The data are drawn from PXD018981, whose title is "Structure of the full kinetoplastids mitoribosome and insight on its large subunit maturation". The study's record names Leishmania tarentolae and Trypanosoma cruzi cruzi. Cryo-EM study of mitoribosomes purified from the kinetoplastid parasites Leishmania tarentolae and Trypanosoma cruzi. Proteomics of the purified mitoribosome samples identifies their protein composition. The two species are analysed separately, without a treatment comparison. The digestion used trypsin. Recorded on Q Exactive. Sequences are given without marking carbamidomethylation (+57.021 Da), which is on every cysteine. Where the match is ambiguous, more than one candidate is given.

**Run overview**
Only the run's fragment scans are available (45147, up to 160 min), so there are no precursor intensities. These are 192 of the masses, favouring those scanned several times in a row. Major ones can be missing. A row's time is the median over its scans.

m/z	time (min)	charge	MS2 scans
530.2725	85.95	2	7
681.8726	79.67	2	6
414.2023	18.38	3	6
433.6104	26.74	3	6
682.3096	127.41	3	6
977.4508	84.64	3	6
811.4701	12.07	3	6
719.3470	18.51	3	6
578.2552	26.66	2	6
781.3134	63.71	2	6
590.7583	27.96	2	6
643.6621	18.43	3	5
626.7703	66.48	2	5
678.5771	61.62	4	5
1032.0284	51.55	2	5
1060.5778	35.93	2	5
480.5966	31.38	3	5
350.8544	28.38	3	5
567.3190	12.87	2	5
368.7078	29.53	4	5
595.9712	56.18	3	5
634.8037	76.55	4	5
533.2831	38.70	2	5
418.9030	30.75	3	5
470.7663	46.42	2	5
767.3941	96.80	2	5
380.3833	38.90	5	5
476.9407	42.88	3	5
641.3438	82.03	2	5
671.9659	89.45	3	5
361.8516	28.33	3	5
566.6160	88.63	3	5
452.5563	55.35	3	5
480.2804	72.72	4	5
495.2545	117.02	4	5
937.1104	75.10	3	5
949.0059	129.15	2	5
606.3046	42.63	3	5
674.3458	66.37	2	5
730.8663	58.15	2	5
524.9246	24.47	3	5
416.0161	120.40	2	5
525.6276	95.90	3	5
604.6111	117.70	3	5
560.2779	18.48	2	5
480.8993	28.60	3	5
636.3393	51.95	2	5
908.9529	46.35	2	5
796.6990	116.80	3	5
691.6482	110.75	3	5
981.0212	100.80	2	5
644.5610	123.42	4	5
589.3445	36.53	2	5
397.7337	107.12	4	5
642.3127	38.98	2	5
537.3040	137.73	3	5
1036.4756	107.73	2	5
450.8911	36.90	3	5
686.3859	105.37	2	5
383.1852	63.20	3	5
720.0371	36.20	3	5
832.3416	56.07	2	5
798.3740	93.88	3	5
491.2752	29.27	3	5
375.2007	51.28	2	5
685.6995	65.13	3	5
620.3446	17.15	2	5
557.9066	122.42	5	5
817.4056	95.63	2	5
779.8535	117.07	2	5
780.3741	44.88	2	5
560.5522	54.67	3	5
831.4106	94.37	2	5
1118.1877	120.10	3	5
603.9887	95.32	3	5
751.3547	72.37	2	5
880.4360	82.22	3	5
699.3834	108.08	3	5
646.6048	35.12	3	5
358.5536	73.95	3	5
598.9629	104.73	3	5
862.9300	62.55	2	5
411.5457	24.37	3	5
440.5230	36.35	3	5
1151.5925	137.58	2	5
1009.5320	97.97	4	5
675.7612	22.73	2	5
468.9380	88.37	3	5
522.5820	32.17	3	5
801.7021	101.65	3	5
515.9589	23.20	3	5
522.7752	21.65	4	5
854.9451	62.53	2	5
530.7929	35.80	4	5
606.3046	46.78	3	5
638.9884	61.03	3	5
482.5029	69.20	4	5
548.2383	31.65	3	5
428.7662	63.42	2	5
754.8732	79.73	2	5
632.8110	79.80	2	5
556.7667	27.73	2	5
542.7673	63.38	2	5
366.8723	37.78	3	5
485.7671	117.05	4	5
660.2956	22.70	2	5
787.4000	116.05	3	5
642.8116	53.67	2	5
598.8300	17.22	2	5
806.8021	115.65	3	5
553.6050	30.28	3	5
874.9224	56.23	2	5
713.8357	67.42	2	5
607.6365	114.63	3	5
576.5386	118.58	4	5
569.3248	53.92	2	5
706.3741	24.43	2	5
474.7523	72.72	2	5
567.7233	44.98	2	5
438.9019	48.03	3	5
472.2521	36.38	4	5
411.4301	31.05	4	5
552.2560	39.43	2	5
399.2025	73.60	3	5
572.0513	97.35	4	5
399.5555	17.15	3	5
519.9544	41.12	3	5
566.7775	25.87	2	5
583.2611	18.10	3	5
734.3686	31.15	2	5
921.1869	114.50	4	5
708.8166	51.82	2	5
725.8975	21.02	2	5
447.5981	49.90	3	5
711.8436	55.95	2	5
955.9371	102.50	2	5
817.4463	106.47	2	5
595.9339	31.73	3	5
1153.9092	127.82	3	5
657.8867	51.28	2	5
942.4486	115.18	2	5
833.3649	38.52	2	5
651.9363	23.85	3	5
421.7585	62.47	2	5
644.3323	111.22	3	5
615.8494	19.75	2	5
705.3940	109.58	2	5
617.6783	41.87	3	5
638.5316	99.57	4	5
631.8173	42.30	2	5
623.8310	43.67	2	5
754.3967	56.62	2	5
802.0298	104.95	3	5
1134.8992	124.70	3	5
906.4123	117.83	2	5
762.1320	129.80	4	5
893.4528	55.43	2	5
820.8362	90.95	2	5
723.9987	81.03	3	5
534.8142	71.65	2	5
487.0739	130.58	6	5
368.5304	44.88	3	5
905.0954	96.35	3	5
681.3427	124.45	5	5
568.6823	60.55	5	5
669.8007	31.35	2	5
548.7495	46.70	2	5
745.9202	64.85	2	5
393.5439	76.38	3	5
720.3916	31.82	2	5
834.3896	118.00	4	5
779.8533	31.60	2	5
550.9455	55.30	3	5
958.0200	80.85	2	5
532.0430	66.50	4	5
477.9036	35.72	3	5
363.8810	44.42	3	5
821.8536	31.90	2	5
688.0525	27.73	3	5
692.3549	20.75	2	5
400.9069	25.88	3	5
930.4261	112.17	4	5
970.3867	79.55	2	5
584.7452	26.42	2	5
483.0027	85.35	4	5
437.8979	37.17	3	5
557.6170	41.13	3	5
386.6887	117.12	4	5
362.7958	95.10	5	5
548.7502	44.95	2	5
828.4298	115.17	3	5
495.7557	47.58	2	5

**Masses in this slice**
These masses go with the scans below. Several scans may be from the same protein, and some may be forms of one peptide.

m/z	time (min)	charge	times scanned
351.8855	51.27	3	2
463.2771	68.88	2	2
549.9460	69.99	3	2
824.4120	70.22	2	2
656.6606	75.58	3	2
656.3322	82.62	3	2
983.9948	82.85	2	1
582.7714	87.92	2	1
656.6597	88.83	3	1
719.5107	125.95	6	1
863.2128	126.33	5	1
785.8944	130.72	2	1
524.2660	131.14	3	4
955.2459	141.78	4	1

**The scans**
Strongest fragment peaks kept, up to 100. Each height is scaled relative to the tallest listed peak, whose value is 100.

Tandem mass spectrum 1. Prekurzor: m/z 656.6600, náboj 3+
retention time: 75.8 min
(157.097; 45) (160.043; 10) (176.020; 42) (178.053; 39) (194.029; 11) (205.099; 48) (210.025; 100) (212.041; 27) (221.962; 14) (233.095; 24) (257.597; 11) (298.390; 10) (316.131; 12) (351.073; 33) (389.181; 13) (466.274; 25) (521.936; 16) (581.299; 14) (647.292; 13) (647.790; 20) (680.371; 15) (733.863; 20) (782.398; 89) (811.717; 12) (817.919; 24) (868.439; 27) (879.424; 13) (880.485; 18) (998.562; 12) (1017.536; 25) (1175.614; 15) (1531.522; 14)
Fragment ions: 466.27 [y3], 581.30 [y4], 680.37 [y5], 880.49 [y7], 1017.54 [y8], 1175.61 [y10], 733.86 [y12^2], 782.40 [y13^2], 817.92 [y14^2], 868.44 [y15^2], 233.10 [b2], 316.13 [b3-18], 205.10 [a2], 389.18 [internal PYQ]
Potential peptides:
* TMTAPYQSAHSLVN(deam)KYR, 0.99
From: Uncharacterized protein (ECC02_000126, A0A7J6YIU3, Trypanosoma cruzi)

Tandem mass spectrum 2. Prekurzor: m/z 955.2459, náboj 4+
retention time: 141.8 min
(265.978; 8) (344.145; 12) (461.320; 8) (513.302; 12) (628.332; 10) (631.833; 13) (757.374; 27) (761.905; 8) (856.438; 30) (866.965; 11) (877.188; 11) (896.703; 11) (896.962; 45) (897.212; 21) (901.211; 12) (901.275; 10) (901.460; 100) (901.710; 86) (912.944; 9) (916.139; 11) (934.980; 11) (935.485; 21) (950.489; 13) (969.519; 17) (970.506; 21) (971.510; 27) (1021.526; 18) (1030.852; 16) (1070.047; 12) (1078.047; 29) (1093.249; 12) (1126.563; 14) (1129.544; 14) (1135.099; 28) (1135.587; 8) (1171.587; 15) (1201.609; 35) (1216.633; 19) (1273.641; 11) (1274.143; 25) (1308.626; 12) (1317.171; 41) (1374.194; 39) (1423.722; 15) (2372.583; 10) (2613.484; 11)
Fragment ions: 631.83 [y10^2], 934.98 [y15^2], 970.51 [y16^2], 1078.05 [y18^2], 1273.64 [y21^2], 1317.17 [y22^2], 916.14 [y23^3], 901.21 [y31^4], 971.51 [b9], 1308.63 [y22-17^2], 950.49 [parent-17^4], 901.46 [y31^4+i], 901.71 [y31^4+2i], 935.49 [y15^2+i], 1274.14 [y21^2+i]
Potential peptides:
* TIPKTSVDEVISDYINTAHLIQDEMTRDLWLAK picked at isotope +2, 0.55
* TIPKTSVDEVISDYINTAHLIQ(deam)DEMTRDLWLAK picked at isotope +1, 0.25
* TIPKTSVDEVISDYIN(deam)TAHLIQDEMTRDLWLAK picked at isotope +1, 0.05
Deamidation and a 13C precursor both add about 1 Da.
From: Uncharacterized protein (ECC02_000126, A0A7J6YIU3, Trypanosoma cruzi)

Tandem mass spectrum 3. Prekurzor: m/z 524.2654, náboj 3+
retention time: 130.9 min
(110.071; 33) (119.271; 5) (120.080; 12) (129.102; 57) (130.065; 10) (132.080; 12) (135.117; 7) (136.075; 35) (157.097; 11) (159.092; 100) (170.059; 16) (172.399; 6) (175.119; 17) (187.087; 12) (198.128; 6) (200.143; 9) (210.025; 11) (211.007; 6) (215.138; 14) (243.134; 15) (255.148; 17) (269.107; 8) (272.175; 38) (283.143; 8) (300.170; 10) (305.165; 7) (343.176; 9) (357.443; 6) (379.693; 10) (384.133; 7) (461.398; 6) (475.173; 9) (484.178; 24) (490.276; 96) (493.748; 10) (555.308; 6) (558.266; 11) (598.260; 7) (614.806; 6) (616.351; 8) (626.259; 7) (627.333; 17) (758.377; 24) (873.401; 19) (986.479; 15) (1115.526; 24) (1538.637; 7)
Fragment ions: 175.12 [y1], 490.28 [y4], 627.33 [y5], 758.38 [y6], 379.69 [y6^2], 873.40 [y7], 986.48 [y8], 493.75 [y8^2], 1115.53 [y9], 558.27 [y9^2], 614.81 [y10^2], 157.10 [b2], 343.18 [b3], 129.10 [a2], 215.14 [internal IE-28], 243.13 [internal IE], 269.11 [internal MH], 272.18 [internal WI-28], 300.17 [internal WI], 384.13 [internal DMH], 110.07 [imm. H], 120.08 [imm. F], 159.09 [imm. W]
Potential peptides:
* GVWIELDMHPAFR, 0.99
From: Uncharacterized protein (ECC02_000126, A0A7J6YIU3, Trypanosoma cruzi)

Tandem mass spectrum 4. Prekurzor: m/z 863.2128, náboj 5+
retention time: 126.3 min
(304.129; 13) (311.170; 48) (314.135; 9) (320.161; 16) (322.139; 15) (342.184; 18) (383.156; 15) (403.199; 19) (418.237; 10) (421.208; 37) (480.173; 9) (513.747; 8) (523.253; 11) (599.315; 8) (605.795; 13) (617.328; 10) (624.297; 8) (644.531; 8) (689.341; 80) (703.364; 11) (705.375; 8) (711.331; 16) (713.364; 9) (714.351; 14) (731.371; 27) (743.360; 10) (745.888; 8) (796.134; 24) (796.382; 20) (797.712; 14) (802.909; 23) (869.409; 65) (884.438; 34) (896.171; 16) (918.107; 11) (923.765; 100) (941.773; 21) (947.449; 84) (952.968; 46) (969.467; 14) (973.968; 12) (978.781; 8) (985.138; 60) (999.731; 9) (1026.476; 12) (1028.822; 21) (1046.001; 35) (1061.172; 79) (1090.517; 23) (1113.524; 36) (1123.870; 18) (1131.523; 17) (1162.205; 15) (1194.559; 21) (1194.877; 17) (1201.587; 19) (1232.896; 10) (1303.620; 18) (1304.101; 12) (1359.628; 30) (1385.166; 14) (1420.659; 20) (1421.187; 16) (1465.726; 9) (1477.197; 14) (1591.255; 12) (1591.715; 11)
Fragment ions: 418.24 [y7^2], 689.34 [y12^2], 745.89 [y13^2], 802.91 [y14^2], 884.44 [y15^2], 952.97 [y16^2], 1046.00 [y17^2], 743.36 [y18^3], 797.71 [y19^3], 1303.62 [y21^2], 869.41 [y21^3], 1385.17 [y22^2], 923.77 [y22^3], 1420.66 [y23^2], 947.45 [y23^3], 1477.20 [y24^2], 985.14 [y24^3], 1028.82 [y25^3], 1591.26 [y26^2], 1061.17 [y26^3], 1123.87 [y28^3], 1162.21 [y29^3], 1194.56 [y30^3], 320.16 [b3], 421.21 [b4], 617.33 [b6], 731.37 [b7], 1131.52 [b11], 1359.63 [b13], 403.20 [b4-18], 599.32 [b6-18], 713.36 [b7-18], 714.35 [b7-17], 1026.48 [b10-18], 1113.52 [b11-18], 304.13 [internal GYT-18], 311.17 [internal PVN], 314.14 [internal PDT], 322.14 [internal GYT], 342.18 [internal PML], 523.25 [internal PVNPD], 624.30 [internal PVNPDT]
Potential peptides:
* VGYTPVNPDTSPMLAYSQYHWHYNLPQGMERPHGVNR, 0.99
From: Uncharacterized protein (ECC02_000126, A0A7J6YIU3, Trypanosoma cruzi)

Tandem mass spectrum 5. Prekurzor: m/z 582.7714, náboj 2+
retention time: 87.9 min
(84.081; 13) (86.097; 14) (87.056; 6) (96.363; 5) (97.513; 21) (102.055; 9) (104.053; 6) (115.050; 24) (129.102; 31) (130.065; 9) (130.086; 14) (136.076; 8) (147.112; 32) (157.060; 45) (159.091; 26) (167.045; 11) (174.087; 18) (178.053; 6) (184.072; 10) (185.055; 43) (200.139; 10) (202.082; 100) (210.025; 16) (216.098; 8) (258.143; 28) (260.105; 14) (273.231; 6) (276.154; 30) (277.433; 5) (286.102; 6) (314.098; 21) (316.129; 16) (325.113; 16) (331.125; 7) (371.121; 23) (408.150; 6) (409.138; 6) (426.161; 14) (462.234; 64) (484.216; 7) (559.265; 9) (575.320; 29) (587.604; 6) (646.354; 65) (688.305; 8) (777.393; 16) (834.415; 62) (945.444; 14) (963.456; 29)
Fragment ions: 147.11 [y1], 276.15 [y2], 462.23 [y3], 575.32 [y4], 646.35 [y5], 777.39 [y6], 834.42 [y7], 963.46 [y8], 202.08 [b2], 331.13 [b3], 129.10 [y1-18], 130.09 [y1-17], 258.14 [y2-18], 945.44 [y8-18], 184.07 [b2-18], 185.06 [b2-17], 314.10 [b3-17], 371.12 [b4-17], 174.09 [a2], 260.11 [internal GMA], 316.13 [internal WE], 84.08 [imm. K-17], 86.10 [imm. L/I], 87.06 [imm. N], 102.06 [imm. E], 104.05 [imm. M], 159.09 [imm. W]
Potential peptides:
* SNEGMALWEK, 0.99
From: a variant or close relative of Uncharacterized protein (ECC02_000126, A0A7J6YIU3, Trypanosoma cruzi)

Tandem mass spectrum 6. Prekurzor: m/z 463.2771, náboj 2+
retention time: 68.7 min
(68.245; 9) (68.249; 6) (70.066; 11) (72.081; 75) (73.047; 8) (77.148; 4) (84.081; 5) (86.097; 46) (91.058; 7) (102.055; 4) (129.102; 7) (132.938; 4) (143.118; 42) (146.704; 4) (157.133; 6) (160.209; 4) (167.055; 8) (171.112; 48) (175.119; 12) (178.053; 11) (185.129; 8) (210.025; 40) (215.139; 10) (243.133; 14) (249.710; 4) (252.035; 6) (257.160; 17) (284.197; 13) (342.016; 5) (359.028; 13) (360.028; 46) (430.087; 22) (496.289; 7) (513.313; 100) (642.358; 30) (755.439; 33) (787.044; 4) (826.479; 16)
Fragment ions: 175.12 [y1], 513.31 [y4], 257.16 [y4^2], 642.36 [y5], 755.44 [y6], 826.48 [y7], 171.11 [b2], 284.20 [b3], 496.29 [y4-17], 143.12 [a2], 157.13 [internal AL-28], 185.13 [internal AL], 215.14 [internal LE-28], 243.13 [internal LE], 70.07 [imm. P], 72.08 [imm. V], 86.10 [imm. L/I], 102.06 [imm. E]
Potential peptides:
* VALEPQLR, 0.99
From: Uncharacterized protein (ECC02_000126, A0A7J6YIU3, Trypanosoma cruzi)

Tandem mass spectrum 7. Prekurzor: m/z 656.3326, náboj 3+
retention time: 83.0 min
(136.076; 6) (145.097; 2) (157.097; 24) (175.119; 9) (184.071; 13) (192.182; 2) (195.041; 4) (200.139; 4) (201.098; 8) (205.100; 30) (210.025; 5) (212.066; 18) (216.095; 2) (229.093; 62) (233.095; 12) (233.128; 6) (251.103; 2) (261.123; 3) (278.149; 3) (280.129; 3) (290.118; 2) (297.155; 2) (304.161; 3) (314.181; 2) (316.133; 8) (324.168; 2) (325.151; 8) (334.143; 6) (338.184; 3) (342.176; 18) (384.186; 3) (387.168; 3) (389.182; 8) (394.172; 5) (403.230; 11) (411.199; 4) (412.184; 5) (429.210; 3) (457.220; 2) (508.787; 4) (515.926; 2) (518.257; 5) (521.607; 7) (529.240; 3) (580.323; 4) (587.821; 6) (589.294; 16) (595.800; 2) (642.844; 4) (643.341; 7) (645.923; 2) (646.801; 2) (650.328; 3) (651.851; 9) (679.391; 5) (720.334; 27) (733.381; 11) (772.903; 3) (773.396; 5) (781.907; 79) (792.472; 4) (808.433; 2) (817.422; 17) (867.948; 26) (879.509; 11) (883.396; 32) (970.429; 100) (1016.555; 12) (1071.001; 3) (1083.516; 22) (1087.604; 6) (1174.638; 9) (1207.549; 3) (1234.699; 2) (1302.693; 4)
Compared with scan 1, the neutral mass is about 0.98 Da lighter. Recurring here: scan 1's b2. Shifted by that mass: scan 1's y4 to 580.32, y5 to 679.39, y7 to 879.51, y8 to 1016.56, y10 to 1174.64.
Fragment ions: 175.12 [y1], 338.18 [y2], 580.32 [y4], 679.39 [y5], 792.47 [y6], 879.51 [y7], 1016.56 [y8], 508.79 [y8^2], 1087.60 [y9], 1174.64 [y10], 587.82 [y10^2], 1302.69 [y11], 651.85 [y11^2], 733.38 [y12^2], 781.91 [y13^2], 817.42 [y14^2], 867.95 [y15^2], 233.10 [b2], 334.14 [b3], 642.84 [y11-18^2], 643.34 [y11-17^2], 772.90 [y13-18^2], 773.40 [y13-17^2], 316.13 [b3-18], 387.17 [b4-18], 205.10 [a2], 650.33 [parent-18^3], 389.18 [internal PYQ], 136.08 [imm. Y]
Potential peptides:
* TMTAPYQSAHSLVNKYR, 0.99
From: Uncharacterized protein (ECC02_000126, A0A7J6YIU3, Trypanosoma cruzi)

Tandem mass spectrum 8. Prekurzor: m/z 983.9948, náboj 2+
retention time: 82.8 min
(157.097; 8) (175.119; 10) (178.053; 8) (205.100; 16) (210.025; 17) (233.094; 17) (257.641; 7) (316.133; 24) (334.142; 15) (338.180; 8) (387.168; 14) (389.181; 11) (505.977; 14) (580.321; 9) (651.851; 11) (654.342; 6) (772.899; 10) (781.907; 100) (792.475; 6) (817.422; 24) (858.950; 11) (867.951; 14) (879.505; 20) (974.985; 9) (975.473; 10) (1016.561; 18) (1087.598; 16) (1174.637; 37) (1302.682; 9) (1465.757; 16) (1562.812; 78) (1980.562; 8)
Same neutral mass as scan 7, in a different charge state and at about the same time. Recurring here: scan 7's y8, y9, y10, y11, y11^2, y13^2, y14^2 and y15^2.
Fragment ions: 175.12 [y1], 338.18 [y2], 580.32 [y4], 792.48 [y6], 879.51 [y7], 1016.56 [y8], 1087.60 [y9], 1174.64 [y10], 1302.68 [y11], 651.85 [y11^2], 1465.76 [y12], 1562.81 [y13], 781.91 [y13^2], 817.42 [y14^2], 867.95 [y15^2], 233.09 [b2], 334.14 [b3], 772.90 [y13-18^2], 858.95 [y15-18^2], 316.13 [b3-18], 387.17 [b4-18], 205.10 [a2], 974.99 [parent-18^2], 975.47 [parent-17^2], 389.18 [internal PYQ]
Potential peptides:
* TMTAPYQSAHSLVNKYR, 0.99
From: Uncharacterized protein (ECC02_000126, A0A7J6YIU3, Trypanosoma cruzi)

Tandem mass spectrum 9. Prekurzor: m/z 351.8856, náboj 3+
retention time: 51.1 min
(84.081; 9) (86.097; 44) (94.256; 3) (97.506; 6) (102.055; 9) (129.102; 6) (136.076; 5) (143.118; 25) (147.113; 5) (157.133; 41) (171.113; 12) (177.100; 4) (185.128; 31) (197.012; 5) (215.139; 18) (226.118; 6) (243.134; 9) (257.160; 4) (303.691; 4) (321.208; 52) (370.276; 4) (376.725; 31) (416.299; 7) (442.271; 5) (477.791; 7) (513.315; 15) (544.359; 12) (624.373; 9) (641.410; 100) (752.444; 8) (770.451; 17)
Compared with scan 6, the neutral mass is about 128.10 Da heavier. Recurring here: that scan's b2. Shifted by that mass, divided by the ion's charge: scan 6's y4 to 641.41 (y5 here), y4^2 to 321.21 (y5^2 here), y5 to 770.45 (y6 here).
Fragment ions: 147.11 [y1], 416.30 [y3], 544.36 [y4], 641.41 [y5], 321.21 [y5^2], 770.45 [y6], 442.27 [y7^2], 477.79 [y8^2], 171.11 [b2], 129.10 [y1-18], 752.44 [y6-18], 376.73 [y6-18^2], 143.12 [a2], 157.13 [internal AL-28], 185.13 [internal AL], 215.14 [internal LE-28], 226.12 [internal PQ], 243.13 [internal LE], 84.08 [imm. K-17], 86.10 [imm. L/I], 102.06 [imm. E]
Potential peptides:
* VALEPQLRK, 0.99
From: Uncharacterized protein (ECC02_000126, A0A7J6YIU3, Trypanosoma cruzi)

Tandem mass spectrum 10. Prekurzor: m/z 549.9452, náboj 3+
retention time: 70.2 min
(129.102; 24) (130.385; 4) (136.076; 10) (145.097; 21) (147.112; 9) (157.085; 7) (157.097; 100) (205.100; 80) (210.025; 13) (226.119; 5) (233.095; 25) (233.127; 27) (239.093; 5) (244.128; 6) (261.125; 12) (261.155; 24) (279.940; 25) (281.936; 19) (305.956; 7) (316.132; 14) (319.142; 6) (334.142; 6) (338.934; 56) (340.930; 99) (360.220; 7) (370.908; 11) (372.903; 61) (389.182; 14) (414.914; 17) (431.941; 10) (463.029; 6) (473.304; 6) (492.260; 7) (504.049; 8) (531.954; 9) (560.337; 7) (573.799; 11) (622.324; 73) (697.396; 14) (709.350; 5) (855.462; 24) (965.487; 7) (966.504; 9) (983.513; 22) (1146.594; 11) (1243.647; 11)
Compared with scan 8, the neutral mass is about 319.16 Da lighter. Recurring here: scan 8's b2 and b3. Shifted by that mass: that scan's y4 to 261.16 (y2 here), y6 to 473.30 (y4 here), y7 to 560.34 (y5 here), y8 to 697.40 (y6 here), y10 to 855.46 (y8 here).
Fragment ions: 147.11 [y1], 261.16 [y2], 360.22 [y3], 473.30 [y4], 560.34 [y5], 697.40 [y6], 855.46 [y8], 983.51 [y9], 492.26 [y9^2], 1146.59 [y10], 573.80 [y10^2], 1243.65 [y11], 622.32 [y11^2], 233.10 [b2], 334.14 [b3], 129.10 [y1-18], 244.13 [y2-17], 966.50 [y9-17], 316.13 [b3-18], 205.10 [a2], 389.18 [internal PYQ], 136.08 [imm. Y]
Potential peptides:
* TMTAPYQSAHSLVNK, 0.99
From: Uncharacterized protein (ECC02_000126, A0A7J6YIU3, Trypanosoma cruzi)

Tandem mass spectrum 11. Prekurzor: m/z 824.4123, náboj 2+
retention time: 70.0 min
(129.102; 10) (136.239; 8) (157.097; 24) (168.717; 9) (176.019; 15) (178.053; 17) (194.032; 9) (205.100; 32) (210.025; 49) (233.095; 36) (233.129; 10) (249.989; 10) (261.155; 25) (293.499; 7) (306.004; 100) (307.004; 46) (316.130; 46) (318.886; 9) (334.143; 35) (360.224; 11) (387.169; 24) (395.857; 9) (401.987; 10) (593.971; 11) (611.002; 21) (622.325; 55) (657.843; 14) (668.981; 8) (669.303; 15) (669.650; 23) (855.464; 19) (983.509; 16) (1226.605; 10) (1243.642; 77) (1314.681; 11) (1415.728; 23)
The same neutral mass as scan 10, in a different charge state and at about the same time. The peaks in common include that scan's b2, b3, y2, y3, y8, y11 and y11^2.
Fragment ions: 261.16 [y2], 360.22 [y3], 855.46 [y8], 1243.64 [y11], 622.33 [y11^2], 1314.68 [y12], 657.84 [y12^2], 1415.73 [y13], 233.10 [b2], 334.14 [b3], 129.10 [y1-18], 1226.61 [y11-17], 316.13 [b3-18], 387.17 [b4-18], 205.10 [a2]
Potential peptides:
* TMTAPYQSAHSLVNK, 0.99
From: Uncharacterized protein (ECC02_000126, A0A7J6YIU3, Trypanosoma cruzi)

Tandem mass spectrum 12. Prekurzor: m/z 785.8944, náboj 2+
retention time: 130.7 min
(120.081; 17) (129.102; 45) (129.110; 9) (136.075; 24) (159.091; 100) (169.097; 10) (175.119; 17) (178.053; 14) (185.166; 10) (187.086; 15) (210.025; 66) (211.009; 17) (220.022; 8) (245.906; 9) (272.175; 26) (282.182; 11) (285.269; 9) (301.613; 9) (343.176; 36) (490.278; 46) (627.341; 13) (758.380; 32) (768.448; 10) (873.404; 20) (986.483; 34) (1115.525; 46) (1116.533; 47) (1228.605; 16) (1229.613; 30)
The same neutral mass as scan 3, at another charge and at about the same time. Recurring here: that scan's b3, y1, y4, y5, y6, y7, y8 and y9.
Fragment ions: 175.12 [y1], 490.28 [y4], 627.34 [y5], 758.38 [y6], 873.40 [y7], 986.48 [y8], 1115.53 [y9], 1228.61 [y10], 343.18 [b3], 129.10 [a2], 169.10 [internal PA], 120.08 [imm. F], 159.09 [imm. W], 1116.53 [y9+i]
Potential peptides:
* GVWIELDMHPAFR, 0.99
From: Uncharacterized protein (ECC02_000126, A0A7J6YIU3, Trypanosoma cruzi)

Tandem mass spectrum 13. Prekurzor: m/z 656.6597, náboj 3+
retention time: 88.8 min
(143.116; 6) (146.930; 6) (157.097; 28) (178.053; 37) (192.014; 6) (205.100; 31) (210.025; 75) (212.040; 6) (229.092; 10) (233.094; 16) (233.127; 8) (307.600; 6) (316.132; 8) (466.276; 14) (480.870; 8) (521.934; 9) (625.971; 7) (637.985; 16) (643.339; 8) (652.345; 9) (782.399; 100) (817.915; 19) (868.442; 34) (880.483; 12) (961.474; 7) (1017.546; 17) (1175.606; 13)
Same precursor as scan 1, but 13 min later. Shared peaks include scan 1's b2, y3, y7, y8, y10, y13^2, y14^2 and y15^2.
Fragment ions: 466.28 [y3], 880.48 [y7], 1017.55 [y8], 1175.61 [y10], 652.35 [y11^2], 782.40 [y13^2], 817.92 [y14^2], 868.44 [y15^2], 233.09 [b2], 643.34 [y11-18^2], 316.13 [b3-18], 205.10 [a2]
Potential peptides:
* TMTAPYQSAHSLVN(deam)KYR, 0.98
From: Uncharacterized protein (ECC02_000126, A0A7J6YIU3, Trypanosoma cruzi)

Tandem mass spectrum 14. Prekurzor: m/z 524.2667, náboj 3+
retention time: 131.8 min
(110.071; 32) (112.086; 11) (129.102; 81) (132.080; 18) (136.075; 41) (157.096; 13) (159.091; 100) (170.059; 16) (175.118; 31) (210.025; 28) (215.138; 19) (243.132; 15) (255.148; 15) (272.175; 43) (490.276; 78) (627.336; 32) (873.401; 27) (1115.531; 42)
The same precursor as scan 3. Recurring here: scan 3's b2, y1, y4, y5, y7 and y9.
Fragment ions: 175.12 [y1], 490.28 [y4], 627.34 [y5], 873.40 [y7], 1115.53 [y9], 157.10 [b2], 129.10 [a2], 215.14 [internal IE-28], 243.13 [internal IE], 110.07 [imm. H], 112.09 [imm. R-17], 159.09 [imm. W]
Potential peptides:
* GVWIELDMHPAFR, 0.99
From: Uncharacterized protein (ECC02_000126, A0A7J6YIU3, Trypanosoma cruzi)

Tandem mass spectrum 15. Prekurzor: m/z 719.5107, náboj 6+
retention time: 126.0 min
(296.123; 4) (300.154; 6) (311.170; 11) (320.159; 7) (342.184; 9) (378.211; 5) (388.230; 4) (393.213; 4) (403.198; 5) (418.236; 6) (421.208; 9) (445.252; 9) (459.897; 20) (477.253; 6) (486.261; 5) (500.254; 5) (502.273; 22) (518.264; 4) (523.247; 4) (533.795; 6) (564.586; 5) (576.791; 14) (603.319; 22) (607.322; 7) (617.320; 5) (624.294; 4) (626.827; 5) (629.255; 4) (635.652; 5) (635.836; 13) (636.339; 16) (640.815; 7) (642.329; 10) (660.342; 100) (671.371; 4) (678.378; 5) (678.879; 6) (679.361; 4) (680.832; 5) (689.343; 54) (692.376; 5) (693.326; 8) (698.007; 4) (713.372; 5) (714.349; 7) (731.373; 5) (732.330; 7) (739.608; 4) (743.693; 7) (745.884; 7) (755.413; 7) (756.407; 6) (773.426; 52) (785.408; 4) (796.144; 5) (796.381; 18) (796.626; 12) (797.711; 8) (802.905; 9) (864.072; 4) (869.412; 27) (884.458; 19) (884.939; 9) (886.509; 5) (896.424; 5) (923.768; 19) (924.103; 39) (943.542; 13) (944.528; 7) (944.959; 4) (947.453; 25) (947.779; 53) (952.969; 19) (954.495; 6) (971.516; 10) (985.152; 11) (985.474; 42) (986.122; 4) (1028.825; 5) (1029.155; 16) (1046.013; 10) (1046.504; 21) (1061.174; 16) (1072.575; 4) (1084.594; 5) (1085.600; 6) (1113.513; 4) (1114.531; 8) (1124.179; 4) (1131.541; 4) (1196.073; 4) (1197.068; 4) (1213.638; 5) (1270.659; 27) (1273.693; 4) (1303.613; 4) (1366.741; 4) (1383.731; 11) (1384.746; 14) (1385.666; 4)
The same neutral mass as scan 4, at another charge and at about the same time. Recurring here: that scan's y19^3, y21^2, y21^3, y22^3, y23^3, y24^3, y25^3 and y26^3.
Fragment ions: 388.23 [y3], 445.25 [y4], 679.36 [y6], 418.24 [y7^2], 576.79 [y10^2], 640.82 [y11^2], 689.34 [y12^2], 459.90 [y12^3], 745.88 [y13^2], 802.91 [y14^2], 952.97 [y16^2], 635.65 [y16^3], 1046.01 [y17^2], 1114.53 [y18^2], 1196.07 [y19^2], 797.71 [y19^3], 1303.61 [y21^2], 869.41 [y21^3], 923.77 [y22^3], 947.45 [y23^3], 985.15 [y24^3], 1028.83 [y25^3], 1061.17 [y26^3], 320.16 [b3], 421.21 [b4], 518.26 [b5], 617.32 [b6], 731.37 [b7], 1131.54 [b11], 680.83 [y12-17^2], 403.20 [b4-18], 500.25 [b5-18], 713.37 [b7-18], 714.35 [b7-17], 1113.51 [b11-18], 393.21 [a4], 311.17 [internal PVN], 342.18 [internal PML], 523.25 [internal PVNPD], 624.29 [internal PVNPDT], 629.26 [internal PDTSPM], 924.10 [y22^3+i], 1029.16 [y25^3+i]
Potential peptides:
* VGYTPVNPDTSPMLAYSQYHWHYNLPQGMERPHGVNR, 0.99
From: Uncharacterized protein (ECC02_000126, A0A7J6YIU3, Trypanosoma cruzi)

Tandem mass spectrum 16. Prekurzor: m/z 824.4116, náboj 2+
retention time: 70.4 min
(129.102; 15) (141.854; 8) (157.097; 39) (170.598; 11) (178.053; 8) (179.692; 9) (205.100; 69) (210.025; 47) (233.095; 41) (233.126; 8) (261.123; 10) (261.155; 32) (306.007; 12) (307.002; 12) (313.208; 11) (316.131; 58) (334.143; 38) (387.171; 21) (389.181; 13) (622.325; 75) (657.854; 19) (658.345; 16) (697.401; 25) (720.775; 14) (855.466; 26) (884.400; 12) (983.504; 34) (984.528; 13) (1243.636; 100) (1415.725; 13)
Same precursor as scan 11 and at about the same time. Recurring here: that scan's b2, b3, y2, y8, y11, y11^2 and y13.
Fragment ions: 261.16 [y2], 697.40 [y6], 855.47 [y8], 1243.64 [y11], 622.33 [y11^2], 1415.73 [y13], 233.10 [b2], 334.14 [b3], 129.10 [y1-18], 316.13 [b3-18], 387.17 [b4-18], 205.10 [a2], 233.13 [internal PY-28], 261.12 [internal PY], 389.18 [internal PYQ]
Potential peptides:
* TMTAPYQSAHSLVNK, 0.90
From: Uncharacterized protein (ECC02_000126, A0A7J6YIU3, Trypanosoma cruzi)

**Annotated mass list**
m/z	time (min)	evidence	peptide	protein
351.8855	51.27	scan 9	VALEPQLRK	Uncharacterized protein (A0A7J6YIU3)
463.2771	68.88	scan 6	VALEPQLR	Uncharacterized protein (A0A7J6YIU3)
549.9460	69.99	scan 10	TMTAPYQSAHSLVNK	Uncharacterized protein (A0A7J6YIU3)
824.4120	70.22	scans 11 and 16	TMTAPYQSAHSLVNK	Uncharacterized protein (A0A7J6YIU3)
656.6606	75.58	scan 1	TMTAPYQSAHSLVN(deam)KYR	Uncharacterized protein (A0A7J6YIU3)
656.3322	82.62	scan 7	TMTAPYQSAHSLVNKYR	Uncharacterized protein (A0A7J6YIU3)
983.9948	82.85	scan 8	TMTAPYQSAHSLVNKYR	Uncharacterized protein (A0A7J6YIU3)
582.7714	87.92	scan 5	SNEGMALWEK	a variant or close relative of Uncharacterized protein (A0A7J6YIU3)
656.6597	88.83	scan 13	TMTAPYQSAHSLVN(deam)KYR	Uncharacterized protein (A0A7J6YIU3)
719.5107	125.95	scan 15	VGYTPVNPDTSPMLAYSQYHWHYNLPQGMERPHGVNR	Uncharacterized protein (A0A7J6YIU3)
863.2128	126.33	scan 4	VGYTPVNPDTSPMLAYSQYHWHYNLPQGMERPHGVNR	Uncharacterized protein (A0A7J6YIU3)
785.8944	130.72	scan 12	GVWIELDMHPAFR	Uncharacterized protein (A0A7J6YIU3)
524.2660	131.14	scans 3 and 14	GVWIELDMHPAFR	Uncharacterized protein (A0A7J6YIU3)
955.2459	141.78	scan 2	TIPKTSVDEVISDYINTAHLIQDEMTRDLWLAK picked at isotope +2 (uncertain)	Uncharacterized protein (A0A7J6YIU3)

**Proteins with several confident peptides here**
- Scans 1, 2, 3, 4, 5, 6, 7, 8, 9, 10, 11, 12, 13, 14, 15 and 16: 8 peptides of Uncharacterized protein (ECC02_000126, A0A7J6YIU3, Trypanosoma cruzi) or of its close relatives.